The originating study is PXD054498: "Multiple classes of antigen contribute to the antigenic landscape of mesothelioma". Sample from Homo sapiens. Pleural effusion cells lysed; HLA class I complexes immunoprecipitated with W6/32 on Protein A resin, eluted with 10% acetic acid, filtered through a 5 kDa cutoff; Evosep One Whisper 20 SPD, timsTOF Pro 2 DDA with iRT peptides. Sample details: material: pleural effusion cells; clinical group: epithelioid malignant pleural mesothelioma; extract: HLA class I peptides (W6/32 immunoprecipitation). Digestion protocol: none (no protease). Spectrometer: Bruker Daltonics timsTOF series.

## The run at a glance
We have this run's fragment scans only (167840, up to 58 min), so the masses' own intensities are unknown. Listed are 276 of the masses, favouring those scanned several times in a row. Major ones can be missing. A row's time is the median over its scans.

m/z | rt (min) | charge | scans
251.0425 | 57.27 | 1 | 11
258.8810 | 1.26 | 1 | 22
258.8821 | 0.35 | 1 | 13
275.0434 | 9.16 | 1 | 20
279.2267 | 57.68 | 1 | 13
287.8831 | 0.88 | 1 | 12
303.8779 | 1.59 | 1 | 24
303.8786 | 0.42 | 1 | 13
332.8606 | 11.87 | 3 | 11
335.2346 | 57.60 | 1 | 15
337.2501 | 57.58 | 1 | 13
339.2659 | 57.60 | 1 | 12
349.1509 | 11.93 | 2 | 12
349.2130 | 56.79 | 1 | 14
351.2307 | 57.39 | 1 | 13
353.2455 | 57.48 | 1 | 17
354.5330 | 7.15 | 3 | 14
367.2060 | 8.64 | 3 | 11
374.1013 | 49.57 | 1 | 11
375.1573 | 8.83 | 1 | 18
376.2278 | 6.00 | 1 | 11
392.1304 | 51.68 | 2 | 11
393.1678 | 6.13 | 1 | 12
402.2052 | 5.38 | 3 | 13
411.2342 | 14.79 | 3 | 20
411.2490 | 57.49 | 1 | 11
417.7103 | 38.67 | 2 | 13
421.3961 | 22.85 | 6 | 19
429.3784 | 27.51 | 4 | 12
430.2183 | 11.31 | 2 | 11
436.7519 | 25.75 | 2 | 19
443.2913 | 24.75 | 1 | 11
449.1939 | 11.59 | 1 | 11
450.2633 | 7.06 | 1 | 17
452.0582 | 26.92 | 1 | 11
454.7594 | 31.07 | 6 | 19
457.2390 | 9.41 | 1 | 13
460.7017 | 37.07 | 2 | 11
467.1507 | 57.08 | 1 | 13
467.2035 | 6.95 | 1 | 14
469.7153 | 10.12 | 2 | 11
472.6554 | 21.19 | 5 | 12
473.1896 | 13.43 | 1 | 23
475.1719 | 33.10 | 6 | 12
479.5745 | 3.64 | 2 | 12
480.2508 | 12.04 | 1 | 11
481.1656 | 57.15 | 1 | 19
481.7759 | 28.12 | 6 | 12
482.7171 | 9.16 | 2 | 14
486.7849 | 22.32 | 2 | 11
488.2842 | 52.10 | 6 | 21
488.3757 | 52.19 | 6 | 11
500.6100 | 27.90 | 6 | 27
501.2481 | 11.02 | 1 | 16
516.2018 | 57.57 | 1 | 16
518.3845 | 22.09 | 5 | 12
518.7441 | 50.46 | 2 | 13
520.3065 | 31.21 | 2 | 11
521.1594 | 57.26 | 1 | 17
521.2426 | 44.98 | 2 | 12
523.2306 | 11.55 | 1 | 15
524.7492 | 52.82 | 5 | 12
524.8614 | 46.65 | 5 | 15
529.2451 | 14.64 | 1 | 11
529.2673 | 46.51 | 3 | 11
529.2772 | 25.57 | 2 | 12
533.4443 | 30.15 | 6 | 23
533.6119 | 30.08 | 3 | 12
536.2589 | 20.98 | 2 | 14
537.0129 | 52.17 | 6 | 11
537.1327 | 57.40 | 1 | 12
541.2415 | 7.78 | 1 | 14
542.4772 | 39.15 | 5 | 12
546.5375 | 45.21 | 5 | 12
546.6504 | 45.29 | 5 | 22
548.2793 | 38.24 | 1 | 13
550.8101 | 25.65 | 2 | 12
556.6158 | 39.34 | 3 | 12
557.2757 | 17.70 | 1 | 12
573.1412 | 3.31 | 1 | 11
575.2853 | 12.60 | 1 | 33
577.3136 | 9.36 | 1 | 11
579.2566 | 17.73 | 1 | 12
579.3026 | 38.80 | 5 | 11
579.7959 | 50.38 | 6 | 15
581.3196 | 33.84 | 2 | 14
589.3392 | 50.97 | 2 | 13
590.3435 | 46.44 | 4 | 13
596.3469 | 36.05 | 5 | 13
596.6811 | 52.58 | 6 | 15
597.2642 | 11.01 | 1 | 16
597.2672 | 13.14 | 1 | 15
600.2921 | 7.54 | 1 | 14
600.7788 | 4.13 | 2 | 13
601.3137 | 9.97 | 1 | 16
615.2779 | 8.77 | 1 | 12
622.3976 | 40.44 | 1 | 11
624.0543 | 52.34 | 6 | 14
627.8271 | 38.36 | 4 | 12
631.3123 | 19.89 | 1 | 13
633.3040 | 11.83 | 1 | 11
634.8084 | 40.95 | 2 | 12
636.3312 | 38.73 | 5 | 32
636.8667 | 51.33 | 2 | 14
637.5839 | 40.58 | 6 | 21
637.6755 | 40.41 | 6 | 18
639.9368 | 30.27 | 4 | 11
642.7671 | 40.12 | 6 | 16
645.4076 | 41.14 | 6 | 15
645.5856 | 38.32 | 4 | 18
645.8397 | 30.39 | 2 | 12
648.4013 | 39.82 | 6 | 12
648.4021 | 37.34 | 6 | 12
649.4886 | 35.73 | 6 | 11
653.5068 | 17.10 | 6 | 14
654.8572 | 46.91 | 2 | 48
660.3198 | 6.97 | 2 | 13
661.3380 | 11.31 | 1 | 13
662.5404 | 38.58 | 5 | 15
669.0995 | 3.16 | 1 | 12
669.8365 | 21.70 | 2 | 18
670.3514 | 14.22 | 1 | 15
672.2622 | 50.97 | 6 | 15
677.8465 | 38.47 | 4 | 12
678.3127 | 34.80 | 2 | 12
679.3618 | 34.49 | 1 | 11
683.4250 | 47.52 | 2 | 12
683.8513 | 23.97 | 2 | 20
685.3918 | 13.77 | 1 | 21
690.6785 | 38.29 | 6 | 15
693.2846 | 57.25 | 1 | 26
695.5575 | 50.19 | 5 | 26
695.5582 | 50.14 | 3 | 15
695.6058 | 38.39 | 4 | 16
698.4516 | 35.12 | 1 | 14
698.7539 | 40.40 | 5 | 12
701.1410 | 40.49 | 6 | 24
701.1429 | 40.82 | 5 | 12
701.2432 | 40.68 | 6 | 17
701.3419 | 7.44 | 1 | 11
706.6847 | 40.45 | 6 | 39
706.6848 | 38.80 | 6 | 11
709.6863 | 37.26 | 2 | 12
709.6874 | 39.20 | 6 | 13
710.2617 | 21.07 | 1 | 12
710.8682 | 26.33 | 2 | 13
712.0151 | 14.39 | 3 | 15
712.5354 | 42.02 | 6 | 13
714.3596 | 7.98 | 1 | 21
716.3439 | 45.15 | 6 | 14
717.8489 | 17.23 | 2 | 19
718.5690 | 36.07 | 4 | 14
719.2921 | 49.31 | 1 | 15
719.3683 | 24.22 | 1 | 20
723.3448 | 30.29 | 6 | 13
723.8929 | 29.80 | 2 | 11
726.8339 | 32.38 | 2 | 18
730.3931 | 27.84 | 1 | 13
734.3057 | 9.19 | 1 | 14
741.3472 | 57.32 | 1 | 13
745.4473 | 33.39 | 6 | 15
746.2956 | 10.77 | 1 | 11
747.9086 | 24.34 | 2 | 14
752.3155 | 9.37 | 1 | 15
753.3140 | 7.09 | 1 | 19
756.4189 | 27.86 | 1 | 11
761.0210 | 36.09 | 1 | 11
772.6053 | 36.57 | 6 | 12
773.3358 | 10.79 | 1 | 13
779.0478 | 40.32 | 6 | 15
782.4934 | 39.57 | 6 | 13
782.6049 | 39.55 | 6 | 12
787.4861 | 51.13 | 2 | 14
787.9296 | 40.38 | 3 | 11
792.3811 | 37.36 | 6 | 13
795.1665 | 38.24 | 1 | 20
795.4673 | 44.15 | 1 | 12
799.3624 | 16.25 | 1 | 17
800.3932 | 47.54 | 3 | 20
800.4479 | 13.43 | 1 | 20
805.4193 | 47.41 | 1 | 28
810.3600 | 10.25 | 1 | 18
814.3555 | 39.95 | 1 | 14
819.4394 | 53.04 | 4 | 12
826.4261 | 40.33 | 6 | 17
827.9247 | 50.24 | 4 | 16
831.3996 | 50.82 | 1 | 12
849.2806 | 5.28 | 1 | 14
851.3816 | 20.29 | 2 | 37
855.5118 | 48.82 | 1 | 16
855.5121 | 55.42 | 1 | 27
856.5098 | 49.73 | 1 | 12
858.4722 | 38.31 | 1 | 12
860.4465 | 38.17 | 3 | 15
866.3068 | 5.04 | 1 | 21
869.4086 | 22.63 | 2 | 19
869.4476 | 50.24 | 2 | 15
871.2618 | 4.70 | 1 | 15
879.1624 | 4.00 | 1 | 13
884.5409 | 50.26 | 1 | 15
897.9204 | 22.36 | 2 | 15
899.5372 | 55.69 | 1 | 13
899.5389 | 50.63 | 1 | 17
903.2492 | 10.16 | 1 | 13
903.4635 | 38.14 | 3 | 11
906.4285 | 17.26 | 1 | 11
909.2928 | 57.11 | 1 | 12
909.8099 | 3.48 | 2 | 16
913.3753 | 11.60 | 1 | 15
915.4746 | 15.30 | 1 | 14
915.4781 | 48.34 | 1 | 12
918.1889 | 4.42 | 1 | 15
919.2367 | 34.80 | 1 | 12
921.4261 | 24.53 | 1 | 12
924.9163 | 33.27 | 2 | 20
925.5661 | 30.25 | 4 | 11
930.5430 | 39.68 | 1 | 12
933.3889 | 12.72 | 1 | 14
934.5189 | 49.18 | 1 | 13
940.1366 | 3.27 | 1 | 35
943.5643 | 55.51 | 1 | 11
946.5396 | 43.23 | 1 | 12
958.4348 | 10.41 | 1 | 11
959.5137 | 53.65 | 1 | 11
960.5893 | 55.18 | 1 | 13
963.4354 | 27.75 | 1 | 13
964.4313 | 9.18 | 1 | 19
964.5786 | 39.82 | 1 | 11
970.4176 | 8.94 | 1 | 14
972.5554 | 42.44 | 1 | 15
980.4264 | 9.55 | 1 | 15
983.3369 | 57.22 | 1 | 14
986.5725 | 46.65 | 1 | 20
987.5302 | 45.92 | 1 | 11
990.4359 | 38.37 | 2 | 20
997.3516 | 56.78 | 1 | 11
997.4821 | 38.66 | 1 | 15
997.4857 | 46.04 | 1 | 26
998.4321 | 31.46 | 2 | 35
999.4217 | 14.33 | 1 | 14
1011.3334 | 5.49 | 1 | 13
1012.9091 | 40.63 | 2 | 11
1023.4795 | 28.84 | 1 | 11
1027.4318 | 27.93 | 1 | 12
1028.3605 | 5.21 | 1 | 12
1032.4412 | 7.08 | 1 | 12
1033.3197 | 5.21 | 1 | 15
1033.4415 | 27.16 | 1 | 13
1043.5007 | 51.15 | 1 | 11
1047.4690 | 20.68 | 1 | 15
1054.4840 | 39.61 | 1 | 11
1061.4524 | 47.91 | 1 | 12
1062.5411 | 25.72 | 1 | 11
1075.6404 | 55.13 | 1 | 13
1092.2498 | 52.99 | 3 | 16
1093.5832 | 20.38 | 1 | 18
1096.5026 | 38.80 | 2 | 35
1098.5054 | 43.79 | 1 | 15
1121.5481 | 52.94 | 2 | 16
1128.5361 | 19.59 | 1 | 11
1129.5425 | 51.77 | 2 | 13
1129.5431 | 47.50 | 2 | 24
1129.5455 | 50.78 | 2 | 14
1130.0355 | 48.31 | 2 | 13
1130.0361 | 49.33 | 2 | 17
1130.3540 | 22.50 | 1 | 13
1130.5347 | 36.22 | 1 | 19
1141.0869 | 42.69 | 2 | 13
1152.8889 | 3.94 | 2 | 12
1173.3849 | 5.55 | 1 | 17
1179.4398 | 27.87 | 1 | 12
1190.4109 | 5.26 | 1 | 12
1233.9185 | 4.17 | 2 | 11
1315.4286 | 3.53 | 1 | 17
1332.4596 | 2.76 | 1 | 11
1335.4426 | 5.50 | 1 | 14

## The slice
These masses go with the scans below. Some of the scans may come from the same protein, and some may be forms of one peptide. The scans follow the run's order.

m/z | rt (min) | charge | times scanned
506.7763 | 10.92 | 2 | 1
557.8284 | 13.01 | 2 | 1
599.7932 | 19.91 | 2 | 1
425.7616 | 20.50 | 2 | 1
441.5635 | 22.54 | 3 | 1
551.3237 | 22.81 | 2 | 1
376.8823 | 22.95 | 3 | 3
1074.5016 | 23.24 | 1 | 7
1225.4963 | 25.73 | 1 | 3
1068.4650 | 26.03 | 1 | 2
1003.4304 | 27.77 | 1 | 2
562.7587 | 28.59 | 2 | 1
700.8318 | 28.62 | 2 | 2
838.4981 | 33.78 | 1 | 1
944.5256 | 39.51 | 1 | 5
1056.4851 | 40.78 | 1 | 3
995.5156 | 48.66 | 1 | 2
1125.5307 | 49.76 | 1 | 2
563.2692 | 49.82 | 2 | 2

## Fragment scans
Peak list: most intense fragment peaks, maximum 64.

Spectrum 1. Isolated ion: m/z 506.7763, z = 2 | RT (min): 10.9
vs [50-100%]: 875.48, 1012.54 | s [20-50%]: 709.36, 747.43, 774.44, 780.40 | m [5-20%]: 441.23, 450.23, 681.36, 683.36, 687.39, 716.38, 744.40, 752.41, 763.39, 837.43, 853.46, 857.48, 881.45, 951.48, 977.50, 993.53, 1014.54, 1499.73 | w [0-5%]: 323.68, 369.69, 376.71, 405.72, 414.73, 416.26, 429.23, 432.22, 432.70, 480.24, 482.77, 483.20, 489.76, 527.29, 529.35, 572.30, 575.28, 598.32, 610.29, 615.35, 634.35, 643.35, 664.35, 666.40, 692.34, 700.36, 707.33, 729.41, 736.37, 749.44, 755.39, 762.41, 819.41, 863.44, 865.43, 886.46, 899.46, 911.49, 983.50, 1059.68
Possible sequences:
- HQSRTVATL (0.99)
Assigned peaks:
- 1012.54: parent
- 875.48: y8
- 747.43: y7
- 780.40: b7
- 709.36: b6
- 441.23: b8++
- 853.46: a8
- 857.48: y8-H2O
- 881.45: b8
- 752.41: a7
- 692.34: b6-NH3
- 610.29: b5
- 729.41: y7-H2O
- 432.22: b8-H2O++
- 863.44: b8-H2O

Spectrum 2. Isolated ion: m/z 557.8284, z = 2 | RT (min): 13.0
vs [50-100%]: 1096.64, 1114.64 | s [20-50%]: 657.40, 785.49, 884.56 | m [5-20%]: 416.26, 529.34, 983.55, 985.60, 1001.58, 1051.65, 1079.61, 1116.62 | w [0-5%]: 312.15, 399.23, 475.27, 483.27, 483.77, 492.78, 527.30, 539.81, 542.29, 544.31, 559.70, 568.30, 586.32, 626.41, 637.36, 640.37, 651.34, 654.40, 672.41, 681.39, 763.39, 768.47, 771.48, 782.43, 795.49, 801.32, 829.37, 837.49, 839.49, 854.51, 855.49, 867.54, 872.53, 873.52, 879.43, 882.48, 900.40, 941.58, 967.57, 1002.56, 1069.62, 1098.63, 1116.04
Possible sequences:
- ETVKQIRQI (0.99)
Assigned peaks:
- 1114.64: parent
- 785.49: y6
- 657.40: y5
- 884.56: y7
- 529.34: y4
- 985.60: y8
- 416.26: y3
- 983.55: b8
- 640.37: y5-NH3
- 768.47: y6-NH3
- 586.32: b5
- 681.39: b6-H2O
- 837.49: b7-H2O
- 312.15: b3-H2O
- 855.49: b7
- 568.30: b5-H2O
- 483.77: b8-NH3++
- 399.23: y3-NH3
- 867.54: y7-NH3
- 483.27: b8-H2O++

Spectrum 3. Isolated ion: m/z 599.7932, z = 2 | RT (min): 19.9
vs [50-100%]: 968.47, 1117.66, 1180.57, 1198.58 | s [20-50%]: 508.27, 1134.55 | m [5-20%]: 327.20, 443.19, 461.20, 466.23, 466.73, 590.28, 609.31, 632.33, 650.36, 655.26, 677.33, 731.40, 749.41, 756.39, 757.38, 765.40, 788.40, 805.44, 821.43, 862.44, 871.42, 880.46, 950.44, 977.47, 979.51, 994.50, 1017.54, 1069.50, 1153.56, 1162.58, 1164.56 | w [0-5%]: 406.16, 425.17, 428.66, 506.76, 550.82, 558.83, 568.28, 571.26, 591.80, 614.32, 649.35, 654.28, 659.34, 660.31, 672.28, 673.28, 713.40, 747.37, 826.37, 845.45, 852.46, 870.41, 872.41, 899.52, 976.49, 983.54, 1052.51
Possible sequences:
- ETYKKVMNW (0.99)
Assigned peaks:
- 968.47: y7
- 1198.58: parent
- 731.40: b6-H2O
- 880.46: b7
- 994.50: b8
- 677.33: y5
- 862.44: b7-H2O
- 977.47: b8-NH3
- 650.36: b5
- 788.40: y6-NH3
- 805.44: y6
- 749.41: b6
- 632.33: b5-H2O
- 660.31: y5-NH3
- 852.46: a7
- 976.49: b8-H2O
- 1052.51: y8-NH3

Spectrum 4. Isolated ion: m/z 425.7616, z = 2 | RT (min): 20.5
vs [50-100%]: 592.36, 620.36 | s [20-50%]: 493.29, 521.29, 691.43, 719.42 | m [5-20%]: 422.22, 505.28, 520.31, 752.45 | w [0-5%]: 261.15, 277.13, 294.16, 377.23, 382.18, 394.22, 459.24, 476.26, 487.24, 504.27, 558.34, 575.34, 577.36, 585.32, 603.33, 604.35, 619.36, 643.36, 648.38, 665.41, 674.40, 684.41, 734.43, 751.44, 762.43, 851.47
Possible sequences:
- HRGAVVVL (0.85)
Assigned peaks:
- 620.36: b6
- 592.36: a6
- 521.29: b5
- 719.42: b7
- 493.29: a5
- 691.43: a7
- 422.22: b4
- 603.33: b6-NH3
- 294.16: b2
- 261.15: b5++
- 504.27: b5-NH3
- 277.13: b2-NH3
- 394.22: a4

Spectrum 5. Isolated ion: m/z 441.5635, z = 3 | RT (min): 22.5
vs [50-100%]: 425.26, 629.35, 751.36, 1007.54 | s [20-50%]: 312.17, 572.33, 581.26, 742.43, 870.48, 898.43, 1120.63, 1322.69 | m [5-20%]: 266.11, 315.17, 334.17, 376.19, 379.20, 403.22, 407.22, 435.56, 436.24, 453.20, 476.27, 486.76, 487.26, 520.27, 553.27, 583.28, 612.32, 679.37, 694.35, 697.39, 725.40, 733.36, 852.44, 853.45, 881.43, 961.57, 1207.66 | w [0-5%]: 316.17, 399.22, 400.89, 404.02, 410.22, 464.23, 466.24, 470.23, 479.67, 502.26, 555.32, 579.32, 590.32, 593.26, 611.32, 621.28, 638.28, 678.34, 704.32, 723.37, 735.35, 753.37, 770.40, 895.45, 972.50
Possible sequences:
- DSIHQLGFIHR (0.99)
Assigned peaks:
- 629.35: y5
- 1007.54: y8
- 425.26: y3
- 751.36: b7
- 870.48: y7
- 742.43: y6
- 572.33: y4
- 1322.69: parent
- 312.17: y2
- 581.26: b5
- 1120.63: y9
- 898.43: b8
- 453.20: b4
- 853.45: y7-NH3
- 694.35: b6
- 612.32: y5-NH3
- 1207.66: y10
- 733.36: b7-H2O
- 553.27: a5
- 379.20: int(IHQ)
- 435.56: parent-H2O+++
- 376.19: b7++
- 315.17: y5++
- 725.40: y6-NH3
- 466.24: int(SIHQ)
- 723.37: a7

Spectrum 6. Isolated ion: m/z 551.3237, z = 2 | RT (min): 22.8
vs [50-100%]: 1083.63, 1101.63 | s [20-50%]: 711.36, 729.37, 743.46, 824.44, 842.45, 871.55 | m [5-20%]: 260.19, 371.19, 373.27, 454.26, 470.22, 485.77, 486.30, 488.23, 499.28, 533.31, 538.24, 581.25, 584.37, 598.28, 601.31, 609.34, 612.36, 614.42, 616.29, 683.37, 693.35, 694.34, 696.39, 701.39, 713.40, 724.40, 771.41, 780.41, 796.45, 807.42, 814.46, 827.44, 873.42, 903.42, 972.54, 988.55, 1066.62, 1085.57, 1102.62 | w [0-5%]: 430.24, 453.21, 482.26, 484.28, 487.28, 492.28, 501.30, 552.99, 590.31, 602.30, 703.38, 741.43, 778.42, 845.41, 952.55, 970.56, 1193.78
Possible sequences:
- ETKEQILKL (0.99)
Assigned peaks:
- 1101.63: parent
- 711.36: b6-H2O
- 824.44: b7-H2O
- 871.55: y7
- 842.45: b7
- 729.37: b6
- 743.46: y6
- 598.28: b5-H2O
- 470.22: b4-H2O
- 1102.62: parent 13C
- 616.29: b5
- 614.42: y5
- 701.39: a6
- 814.46: a7
- 260.19: y2
- 488.23: b4
- 371.19: int(EQI)
- 499.28: int(KEQI)
- 485.77: b8++
- 373.27: y3
- 952.55: b8-H2O
- 970.56: b8

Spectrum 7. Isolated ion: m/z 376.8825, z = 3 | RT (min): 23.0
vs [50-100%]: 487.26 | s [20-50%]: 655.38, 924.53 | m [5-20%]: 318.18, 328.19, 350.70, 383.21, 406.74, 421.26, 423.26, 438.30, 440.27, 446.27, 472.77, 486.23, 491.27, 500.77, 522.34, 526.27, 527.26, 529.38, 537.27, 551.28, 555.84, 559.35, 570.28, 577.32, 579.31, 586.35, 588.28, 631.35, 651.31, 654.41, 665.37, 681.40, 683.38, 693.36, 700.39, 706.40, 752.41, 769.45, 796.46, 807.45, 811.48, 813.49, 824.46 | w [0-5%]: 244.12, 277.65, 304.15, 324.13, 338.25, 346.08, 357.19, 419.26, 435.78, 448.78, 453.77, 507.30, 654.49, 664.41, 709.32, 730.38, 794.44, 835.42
Possible sequences:
- DKQPTILKW (0.90)
Assigned peaks:
- 924.53: b8
- 446.27: y3
- 570.28: b5
- 683.38: b6
- 665.37: b6-H2O
- 796.46: b7
- 559.35: y4
- 244.12: b2
- 507.30: y8++
- 453.77: b8-H2O++

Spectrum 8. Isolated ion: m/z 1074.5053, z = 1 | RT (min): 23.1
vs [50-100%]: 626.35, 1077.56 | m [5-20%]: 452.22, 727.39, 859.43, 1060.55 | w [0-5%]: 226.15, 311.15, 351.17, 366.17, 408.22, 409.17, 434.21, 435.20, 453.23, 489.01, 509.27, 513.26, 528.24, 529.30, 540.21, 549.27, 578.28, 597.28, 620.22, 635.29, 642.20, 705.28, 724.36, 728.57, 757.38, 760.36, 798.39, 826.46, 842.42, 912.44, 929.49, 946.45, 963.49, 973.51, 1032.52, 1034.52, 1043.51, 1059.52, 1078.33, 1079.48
Possible sequences:
- NTVHSQGWF-[-0.9840] (0.90)
Assigned peaks:
- 859.43: y7
- 452.22: b4
- 453.23: b4 13C
- 435.20: b4-NH3
- 760.36: y6
- 408.22: y3
- 351.17: y2
- 434.21: b4-H2O
- 842.42: y7-NH3
- 724.36: b7

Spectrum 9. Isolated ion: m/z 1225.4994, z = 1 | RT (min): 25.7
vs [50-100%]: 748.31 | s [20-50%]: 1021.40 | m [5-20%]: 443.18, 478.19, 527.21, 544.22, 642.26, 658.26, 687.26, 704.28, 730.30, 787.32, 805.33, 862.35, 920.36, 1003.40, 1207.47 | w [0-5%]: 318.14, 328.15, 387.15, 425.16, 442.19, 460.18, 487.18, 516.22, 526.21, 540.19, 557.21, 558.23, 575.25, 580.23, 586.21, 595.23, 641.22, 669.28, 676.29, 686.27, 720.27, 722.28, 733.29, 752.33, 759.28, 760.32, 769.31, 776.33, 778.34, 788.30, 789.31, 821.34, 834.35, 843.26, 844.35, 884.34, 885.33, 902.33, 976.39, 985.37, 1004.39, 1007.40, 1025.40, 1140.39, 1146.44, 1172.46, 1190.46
Possible sequences:
- EAYNPETDTW (0.99)
Assigned peaks:
- 748.31: y6
- 1021.40: b9
- 920.36: b8
- 704.28: b6
- 730.30: y6-H2O
- 862.35: y7
- 1207.47: parent-H2O
- 1003.40: b9-H2O
- 805.33: b7
- 478.19: b4
- 687.26: b6-NH3
- 787.32: b7-H2O
- 544.22: int(PETDT)
- 443.18: int(PETD)
- 1025.40: y8
- 442.19: int(NPET)
- 676.29: a6
- 844.35: y7-H2O
- 1007.40: y8-H2O
- 1004.39: b9-NH3
- 328.15: int(PET)
- 575.25: b5
- 686.27: b6-H2O
- 788.30: b7-NH3

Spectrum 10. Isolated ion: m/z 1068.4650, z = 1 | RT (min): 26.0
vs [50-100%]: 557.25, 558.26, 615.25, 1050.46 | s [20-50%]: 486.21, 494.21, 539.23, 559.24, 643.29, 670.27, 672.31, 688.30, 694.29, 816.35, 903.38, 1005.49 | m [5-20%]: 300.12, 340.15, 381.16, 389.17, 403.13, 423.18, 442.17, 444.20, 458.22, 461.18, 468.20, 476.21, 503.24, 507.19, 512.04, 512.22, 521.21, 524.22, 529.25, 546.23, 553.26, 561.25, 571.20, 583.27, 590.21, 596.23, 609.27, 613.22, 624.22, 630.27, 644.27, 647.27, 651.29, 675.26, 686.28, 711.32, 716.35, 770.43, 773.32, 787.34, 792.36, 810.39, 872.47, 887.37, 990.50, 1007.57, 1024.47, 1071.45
Possible sequences:
- EEVQAMQSF (0.99)
Assigned peaks:
- 1050.46: parent-H2O
- 557.25: b5
- 688.30: b6
- 903.38: b8
- 816.35: b7
- 486.21: b4
- 694.29: y6-NH3
- 494.21: y4-H2O
- 670.27: b6-H2O
- 539.23: b5-H2O
- 381.16: y3
- 810.39: y7
- 583.27: y5
- 468.20: b4-H2O
- 792.36: y7-H2O
- 711.32: y6
- 458.22: a4
- 512.22: y4

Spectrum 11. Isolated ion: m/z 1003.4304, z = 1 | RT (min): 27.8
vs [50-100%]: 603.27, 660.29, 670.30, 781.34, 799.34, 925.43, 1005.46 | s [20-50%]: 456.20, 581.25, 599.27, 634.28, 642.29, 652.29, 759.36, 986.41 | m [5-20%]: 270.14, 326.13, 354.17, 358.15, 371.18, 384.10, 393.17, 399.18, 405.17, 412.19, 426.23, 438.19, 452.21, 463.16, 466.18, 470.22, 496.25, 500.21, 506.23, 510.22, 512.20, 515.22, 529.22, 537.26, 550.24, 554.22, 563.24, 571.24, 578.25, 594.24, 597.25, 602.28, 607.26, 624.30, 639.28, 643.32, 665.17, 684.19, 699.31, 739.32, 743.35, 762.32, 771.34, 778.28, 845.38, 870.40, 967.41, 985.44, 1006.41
Possible sequences:
- EDVGPTAEW (0.99)
Assigned peaks:
- 670.30: b7
- 799.34: b8
- 660.29: y6
- 603.27: y5
- 781.34: b8-H2O
- 986.41: parent-NH3
- 642.29: y6-H2O
- 652.29: b7-H2O
- 581.25: b6-H2O
- 759.36: y7
- 599.27: b6
- 399.18: int(PTAE)
- 985.44: parent-H2O
- 771.34: a8
- 270.14: int(PTA)
- 506.23: y4
- 405.17: y3

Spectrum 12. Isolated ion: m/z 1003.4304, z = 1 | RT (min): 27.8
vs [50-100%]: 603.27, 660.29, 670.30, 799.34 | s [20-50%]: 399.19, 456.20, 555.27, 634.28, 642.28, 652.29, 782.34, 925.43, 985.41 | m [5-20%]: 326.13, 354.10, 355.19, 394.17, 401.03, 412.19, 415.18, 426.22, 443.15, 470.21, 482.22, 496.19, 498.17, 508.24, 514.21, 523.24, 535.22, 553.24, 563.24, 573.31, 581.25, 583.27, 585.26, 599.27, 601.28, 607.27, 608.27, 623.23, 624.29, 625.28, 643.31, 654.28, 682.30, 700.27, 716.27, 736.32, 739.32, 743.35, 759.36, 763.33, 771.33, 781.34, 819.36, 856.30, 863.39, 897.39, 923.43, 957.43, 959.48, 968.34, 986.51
Same precursor as scan 11 and at about the same time. The peaks in common include that scan's b6, b7, b8, y5, y6 and y7.
Possible sequences:
- EDVGPTAEW (0.99)
Assigned peaks:
- 660.29: y6
- 670.30: b7
- 603.27: y5
- 799.34: b8
- 652.29: b7-H2O
- 642.28: y6-H2O
- 399.19: int(PTAE)
- 985.41: parent-H2O
- 759.36: y7
- 585.26: y5-H2O
- 781.34: b8-H2O
- 599.27: b6
- 581.25: b6-H2O
- 355.19: int(VGPT)

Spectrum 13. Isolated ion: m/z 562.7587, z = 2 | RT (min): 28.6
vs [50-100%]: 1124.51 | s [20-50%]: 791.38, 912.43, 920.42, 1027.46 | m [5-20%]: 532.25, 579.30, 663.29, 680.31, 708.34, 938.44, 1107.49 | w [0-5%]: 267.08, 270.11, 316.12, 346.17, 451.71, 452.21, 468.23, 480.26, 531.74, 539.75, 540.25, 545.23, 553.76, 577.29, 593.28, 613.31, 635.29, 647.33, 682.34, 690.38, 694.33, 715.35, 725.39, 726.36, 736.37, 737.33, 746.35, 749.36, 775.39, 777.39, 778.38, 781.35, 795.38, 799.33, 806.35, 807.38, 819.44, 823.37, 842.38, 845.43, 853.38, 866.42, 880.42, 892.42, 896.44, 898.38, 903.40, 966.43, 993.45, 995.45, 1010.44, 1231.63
Possible sequences:
- PDYRMKEW (0.99)
Assigned peaks:
- 1124.51: parent
- 912.43: y6
- 920.42: b7
- 1027.46: y7
- 791.38: b6
- 579.30: int(YRMK)
- 532.25: b4
- 663.29: b5
- 452.21: b7-NH3++
- 316.12: y2-H2O
- 892.42: a7
- 553.76: parent-H2O++
- 749.36: y5
- 903.40: b7-NH3
- 451.71: b7-H2O++
- 635.29: a5
- 1010.44: y7-NH3

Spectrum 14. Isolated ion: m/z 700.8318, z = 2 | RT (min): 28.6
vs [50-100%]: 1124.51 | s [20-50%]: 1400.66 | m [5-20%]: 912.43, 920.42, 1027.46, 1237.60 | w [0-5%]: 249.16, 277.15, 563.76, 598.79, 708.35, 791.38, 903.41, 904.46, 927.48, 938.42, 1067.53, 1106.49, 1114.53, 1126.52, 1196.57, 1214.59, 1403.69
Compared with scan 13, the neutral mass is about 276.15 Da heavier. Shared peaks include scan 13's y6 and y7. Shifted by that mass: that scan's b6 to 1067.53 (b8 here), b7 to 1196.57 (b9 here).
Possible sequences:
- YLPDYRMKEW (0.99)
Assigned peaks:
- 1124.51: y8
- 1400.66: parent
- 912.43: y6
- 1237.60: y9
- 1027.46: y7
- 1106.49: y8-H2O
- 249.16: a2
- 791.38: int(PDYRMK)
- 598.79: b9++
- 1067.53: b8
- 277.15: b2
- 1196.57: b9

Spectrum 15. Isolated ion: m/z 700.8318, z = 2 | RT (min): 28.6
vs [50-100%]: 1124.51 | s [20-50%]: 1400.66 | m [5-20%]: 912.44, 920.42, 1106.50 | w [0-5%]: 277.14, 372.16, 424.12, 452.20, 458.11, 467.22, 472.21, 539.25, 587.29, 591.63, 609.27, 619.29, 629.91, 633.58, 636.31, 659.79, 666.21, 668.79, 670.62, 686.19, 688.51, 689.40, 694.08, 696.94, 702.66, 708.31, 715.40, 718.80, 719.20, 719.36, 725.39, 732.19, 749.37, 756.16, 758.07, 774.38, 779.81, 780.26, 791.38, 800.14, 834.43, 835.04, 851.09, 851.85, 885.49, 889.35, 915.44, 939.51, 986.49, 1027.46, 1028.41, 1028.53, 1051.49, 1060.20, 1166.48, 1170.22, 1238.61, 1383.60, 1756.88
Same precursor as scan 14 and at about the same time. Recurring here: scan 14's b2, y6, y7 and y8.
Possible sequences:
- YLPDYRMKEW (0.99)
Assigned peaks:
- 1124.51: y8
- 1400.66: parent
- 912.44: y6
- 1106.50: y8-H2O
- 749.37: y5
- 1027.46: y7
- 791.38: b6-NH3
- 277.14: b2
- 619.29: y9++

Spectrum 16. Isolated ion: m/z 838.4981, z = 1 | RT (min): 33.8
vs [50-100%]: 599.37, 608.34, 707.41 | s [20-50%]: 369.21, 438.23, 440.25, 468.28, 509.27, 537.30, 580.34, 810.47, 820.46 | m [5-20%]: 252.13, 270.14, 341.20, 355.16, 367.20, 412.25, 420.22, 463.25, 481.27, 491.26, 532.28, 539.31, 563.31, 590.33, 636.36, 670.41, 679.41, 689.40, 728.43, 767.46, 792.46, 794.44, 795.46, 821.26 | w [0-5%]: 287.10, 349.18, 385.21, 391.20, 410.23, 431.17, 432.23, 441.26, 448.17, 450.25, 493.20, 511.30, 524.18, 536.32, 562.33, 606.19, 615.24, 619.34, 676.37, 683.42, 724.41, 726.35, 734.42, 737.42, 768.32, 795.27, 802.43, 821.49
Possible sequences:
- APAPTAVVL (0.90)
Assigned peaks:
- 608.34: b7
- 707.41: b8
- 599.37: y6
- 509.27: b6
- 369.21: int(PTAV)
- 468.28: int(PTAVV)
- 537.30: int(PAPTAV)
- 438.23: b5
- 580.34: a7
- 679.41: a8
- 491.26: b6-H2O
- 420.22: b5-H2O
- 767.46: y8
- 670.41: y7
- 270.14: int(APT)
- 590.33: b7-H2O
- 689.40: b8-H2O
- 481.27: a6
- 367.20: int(PAPT)
- 252.13: int(APT-H2O)
- 410.23: a5

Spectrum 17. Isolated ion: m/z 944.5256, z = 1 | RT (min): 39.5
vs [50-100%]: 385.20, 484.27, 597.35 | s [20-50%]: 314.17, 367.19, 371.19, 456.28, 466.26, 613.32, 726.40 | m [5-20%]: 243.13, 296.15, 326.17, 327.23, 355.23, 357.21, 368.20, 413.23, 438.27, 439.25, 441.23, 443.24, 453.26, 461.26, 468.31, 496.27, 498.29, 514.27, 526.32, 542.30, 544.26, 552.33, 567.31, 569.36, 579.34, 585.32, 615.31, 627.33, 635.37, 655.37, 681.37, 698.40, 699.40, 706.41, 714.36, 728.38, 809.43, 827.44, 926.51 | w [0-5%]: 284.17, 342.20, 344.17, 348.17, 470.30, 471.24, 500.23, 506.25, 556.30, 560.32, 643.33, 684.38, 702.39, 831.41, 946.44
Possible sequences:
- EIAAVIETV (0.99)
Assigned peaks:
- 484.27: b5
- 385.20: b4
- 597.35: b6
- 367.19: b4-H2O
- 726.40: b7
- 456.28: a5
- 314.17: b3
- 466.26: b5-H2O
- 827.44: b8
- 926.51: parent-H2O
- 413.23: int(AVIE)
- 355.23: int(IAAV)
- 569.36: a6
- 357.21: a4
- 809.43: b8-H2O
- 443.24: y4-H2O
- 579.34: b6-H2O
- 243.13: b2
- 461.26: y4
- 326.17: int(IET-H2O)
- 698.40: a7
- 560.32: y5
- 684.38: y7-H2O
- 342.20: int(VIE)
- 344.17: int(IET)
- 348.17: y3
- 702.39: y7

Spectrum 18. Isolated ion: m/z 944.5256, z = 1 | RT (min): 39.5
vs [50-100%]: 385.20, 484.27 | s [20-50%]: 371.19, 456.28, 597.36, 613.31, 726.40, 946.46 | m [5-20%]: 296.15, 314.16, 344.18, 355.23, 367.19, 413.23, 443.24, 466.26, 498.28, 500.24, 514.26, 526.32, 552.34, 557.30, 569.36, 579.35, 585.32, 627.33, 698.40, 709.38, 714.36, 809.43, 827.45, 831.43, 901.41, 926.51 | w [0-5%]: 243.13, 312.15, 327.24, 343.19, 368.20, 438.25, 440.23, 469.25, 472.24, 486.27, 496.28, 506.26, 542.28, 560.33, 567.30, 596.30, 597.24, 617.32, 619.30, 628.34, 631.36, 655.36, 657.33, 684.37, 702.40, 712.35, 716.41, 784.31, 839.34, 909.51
The same precursor as scan 17 and at about the same time. Shared peaks include that scan's b3, b4, b5, b6, b7, b8, y5 and y7.
Possible sequences:
- EIAAVIETV (0.99)
Assigned peaks:
- 484.27: b5
- 385.20: b4
- 597.36: b6
- 726.40: b7
- 456.28: a5
- 569.36: a6
- 367.19: b4-H2O
- 827.45: b8
- 314.16: b3
- 466.26: b5-H2O
- 413.23: int(AVIE)
- 443.24: y4-H2O
- 926.51: parent-H2O
- 355.23: int(IAAV)
- 809.43: b8-H2O
- 698.40: a7
- 579.35: b6-H2O
- 344.18: int(IET)
- 243.13: b2
- 631.36: y6
- 368.20: b4-H2O 13C
- 702.40: y7
- 560.33: y5

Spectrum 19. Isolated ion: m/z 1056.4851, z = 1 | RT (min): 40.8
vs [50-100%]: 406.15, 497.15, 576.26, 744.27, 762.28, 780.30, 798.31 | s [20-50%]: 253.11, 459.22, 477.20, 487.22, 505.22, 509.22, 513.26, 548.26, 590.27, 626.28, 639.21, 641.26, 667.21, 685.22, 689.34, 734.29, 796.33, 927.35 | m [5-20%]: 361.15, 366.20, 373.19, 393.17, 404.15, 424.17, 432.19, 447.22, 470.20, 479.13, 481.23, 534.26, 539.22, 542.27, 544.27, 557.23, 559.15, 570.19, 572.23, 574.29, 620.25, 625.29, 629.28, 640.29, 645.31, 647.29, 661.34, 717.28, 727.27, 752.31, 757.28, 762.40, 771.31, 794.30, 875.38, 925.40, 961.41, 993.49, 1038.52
Possible sequences:
- FLGEEDFSL (0.90)
- EEFVAIADY (0.05)
The fragments do not clearly separate these candidates.
Assigned peaks for the leading candidate:
- 576.26: b5
- 796.33: y7
- 548.26: a5
- 447.22: b4
- 481.23: y4
- 366.20: y3

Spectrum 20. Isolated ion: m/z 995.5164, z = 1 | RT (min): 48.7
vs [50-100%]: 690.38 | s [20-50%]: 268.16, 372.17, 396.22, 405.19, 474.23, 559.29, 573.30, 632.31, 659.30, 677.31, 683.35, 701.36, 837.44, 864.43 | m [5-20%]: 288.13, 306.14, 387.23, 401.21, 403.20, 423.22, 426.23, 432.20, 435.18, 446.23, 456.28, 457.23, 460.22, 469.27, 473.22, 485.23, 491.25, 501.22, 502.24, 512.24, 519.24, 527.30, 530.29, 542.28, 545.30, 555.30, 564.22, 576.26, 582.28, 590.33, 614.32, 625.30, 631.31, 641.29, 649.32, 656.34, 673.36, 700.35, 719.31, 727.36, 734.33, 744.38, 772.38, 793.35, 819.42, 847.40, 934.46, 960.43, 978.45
Possible sequences:
- SAFPAVQYL (0.99)
Assigned peaks:
- 690.38: y6
- 474.23: b5
- 396.22: int(PAVQ)
- 559.29: int(PAVQY)
- 573.30: b6
- 701.36: b7
- 837.44: y7
- 683.35: b7-H2O
- 268.16: int(PAV)
- 673.36: y6-NH3
- 423.22: y3
- 847.40: b8-NH3
- 403.20: b4
- 306.14: b3
- 446.23: a5
- 545.30: a6
Probable second peptide in the scan: EEIFGTIGM [z=1] - b3 372.17, b4 519.24, b5 576.26, y6 625.30, b6 677.31

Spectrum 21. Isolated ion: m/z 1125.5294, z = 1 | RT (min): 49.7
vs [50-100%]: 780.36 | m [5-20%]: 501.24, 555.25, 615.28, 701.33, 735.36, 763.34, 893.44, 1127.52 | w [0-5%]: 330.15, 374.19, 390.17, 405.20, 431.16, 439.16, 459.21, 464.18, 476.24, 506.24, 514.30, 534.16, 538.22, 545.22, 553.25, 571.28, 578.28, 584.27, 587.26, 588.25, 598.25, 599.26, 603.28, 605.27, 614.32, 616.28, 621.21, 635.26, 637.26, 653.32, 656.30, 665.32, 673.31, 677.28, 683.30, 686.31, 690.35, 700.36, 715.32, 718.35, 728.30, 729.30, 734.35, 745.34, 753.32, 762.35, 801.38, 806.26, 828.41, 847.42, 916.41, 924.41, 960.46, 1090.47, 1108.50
Possible sequences:
- MTIPQFQNF (0.99)
Assigned peaks:
- 780.36: y6
- 501.24: int(PQFQ)
- 763.34: y6-NH3
- 615.28: int(PQFQN)
- 555.25: y4
- 893.44: y7
- 701.33: b6-NH3
- 571.28: b5
- 960.46: b8
- 1108.50: parent-NH3
- 718.35: b6
- 690.35: a6
- 828.41: b7-H2O
- 700.36: b6-H2O
- 683.30: y5
- 538.22: y4-NH3
- 390.17: y3-H2O
- 616.28: int(PQFQN) 13C

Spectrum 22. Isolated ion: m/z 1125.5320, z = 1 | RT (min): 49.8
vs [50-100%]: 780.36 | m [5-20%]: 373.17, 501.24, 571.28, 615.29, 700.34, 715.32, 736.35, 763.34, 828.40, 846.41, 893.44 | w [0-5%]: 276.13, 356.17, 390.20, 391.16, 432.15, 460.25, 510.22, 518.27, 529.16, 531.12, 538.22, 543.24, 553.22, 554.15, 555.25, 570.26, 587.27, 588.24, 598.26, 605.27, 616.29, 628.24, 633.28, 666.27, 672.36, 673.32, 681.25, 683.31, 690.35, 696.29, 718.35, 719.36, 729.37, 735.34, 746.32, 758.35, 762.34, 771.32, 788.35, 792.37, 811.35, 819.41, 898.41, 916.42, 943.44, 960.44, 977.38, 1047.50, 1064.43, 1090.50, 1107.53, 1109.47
Same precursor as scan 21 and at about the same time. Shared peaks include scan 21's b5, b6, b8, y4, y5, y6 and y7.
Possible sequences:
- MTIPQFQNF (0.99)
Assigned peaks:
- 780.36: y6
- 763.34: y6-NH3
- 501.24: int(PQFQ)
- 893.44: y7
- 846.41: b7
- 700.34: b6-H2O
- 828.40: b7-H2O
- 571.28: b5
- 555.25: y4
- 1107.53: parent-H2O
- 683.31: y5
- 943.44: b8-NH3
- 718.35: b6
- 690.35: a6
- 538.22: y4-NH3
- 276.13: int(QF)
- 960.44: b8

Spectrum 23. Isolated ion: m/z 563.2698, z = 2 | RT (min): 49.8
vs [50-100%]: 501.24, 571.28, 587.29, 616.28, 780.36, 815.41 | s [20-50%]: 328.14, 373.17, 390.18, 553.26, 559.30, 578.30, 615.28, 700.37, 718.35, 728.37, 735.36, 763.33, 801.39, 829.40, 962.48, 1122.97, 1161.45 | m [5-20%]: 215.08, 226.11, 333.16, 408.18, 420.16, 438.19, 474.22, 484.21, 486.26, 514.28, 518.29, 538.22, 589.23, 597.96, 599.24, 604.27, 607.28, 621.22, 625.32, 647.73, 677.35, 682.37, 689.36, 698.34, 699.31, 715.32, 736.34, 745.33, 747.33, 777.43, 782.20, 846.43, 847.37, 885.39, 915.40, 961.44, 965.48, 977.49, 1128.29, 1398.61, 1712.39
Same neutral mass as scan 22, in a different charge state and at about the same time. Recurring here: scan 22's b5, b6 and y6.
Possible sequences:
- MTIPQFQNF (0.99)
Assigned peaks:
- 780.36: y6
- 501.24: int(PQFQ)
- 571.28: b5
- 763.33: y6-NH3
- 718.35: b6
- 615.28: int(PQFQN)
- 390.18: y3-H2O
- 538.22: y4-NH3
- 408.18: y3
- 486.26: int(IPQF)
- 215.08: b2-H2O

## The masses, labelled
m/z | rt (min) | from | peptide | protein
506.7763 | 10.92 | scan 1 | HQSRTVATL | UNC45A
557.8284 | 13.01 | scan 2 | ETVKQIRQI | NCOA2
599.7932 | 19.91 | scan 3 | ETYKKVMNW | STK38
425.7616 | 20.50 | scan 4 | HRGAVVVL | UNC45A
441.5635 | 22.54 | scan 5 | DSIHQLGFIHR | STK38
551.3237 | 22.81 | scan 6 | ETKEQILKL | GPS2
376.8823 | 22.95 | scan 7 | DKQPTILKW | MED16
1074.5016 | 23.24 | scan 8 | NTVHSQGWF-[-0.9840] | PKHD1L1
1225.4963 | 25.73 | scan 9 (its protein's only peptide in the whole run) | EAYNPETDTW | KLHL18 (rests on one peptide)
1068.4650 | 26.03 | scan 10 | EEVQAMQSF | HUWE1
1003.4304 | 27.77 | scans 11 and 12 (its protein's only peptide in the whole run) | EDVGPTAEW | KLC2 (rests on one peptide)
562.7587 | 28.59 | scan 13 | PDYRMKEW | NDUFB11
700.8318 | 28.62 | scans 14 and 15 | YLPDYRMKEW | NDUFB11
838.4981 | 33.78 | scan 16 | APAPTAVVL | -
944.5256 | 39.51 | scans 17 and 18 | EIAAVIETV | COMMD6
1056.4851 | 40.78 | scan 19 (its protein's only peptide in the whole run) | FLGEEDFSL | SERTAD3 (rests on one peptide)
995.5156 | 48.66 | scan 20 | SAFPAVQYL | GPS2
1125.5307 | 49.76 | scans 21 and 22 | MTIPQFQNF | COMMD6
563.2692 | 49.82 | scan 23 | MTIPQFQNF | COMMD6

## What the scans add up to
- Scans 1 and 4: 2 peptides of Protein unc-45 homolog A (UNC45A, Q9H3U1). These scans cover residues 226-234 and 880-887 of its 944 residues.
- Scans 3 and 5: 2 peptides of Serine/threonine-protein kinase 38 (STK38, Q15208). These scans cover residues 201-211 and 329-337 of its 465 residues.
- Scans 6 and 20: 2 peptides of G protein pathway suppressor 2 (GPS2, Q13227). These scans cover residues 64-72 and 214-222 of its 327 residues.
- Scans 13, 14 and 15: 2 peptides of NADH dehydrogenase [ubiquinone] 1 beta subcomplex subunit 11, mitochondrial (NDUFB11, Q9NX14). These scans cover residues 108-117 of its 153 residues.
- Scans 17, 18, 21, 22 and 23: 2 peptides of COMM domain-containing protein 6 (COMMD6, Q7Z4G1). These scans cover residues 63-71 and 77-85 of its 85 residues.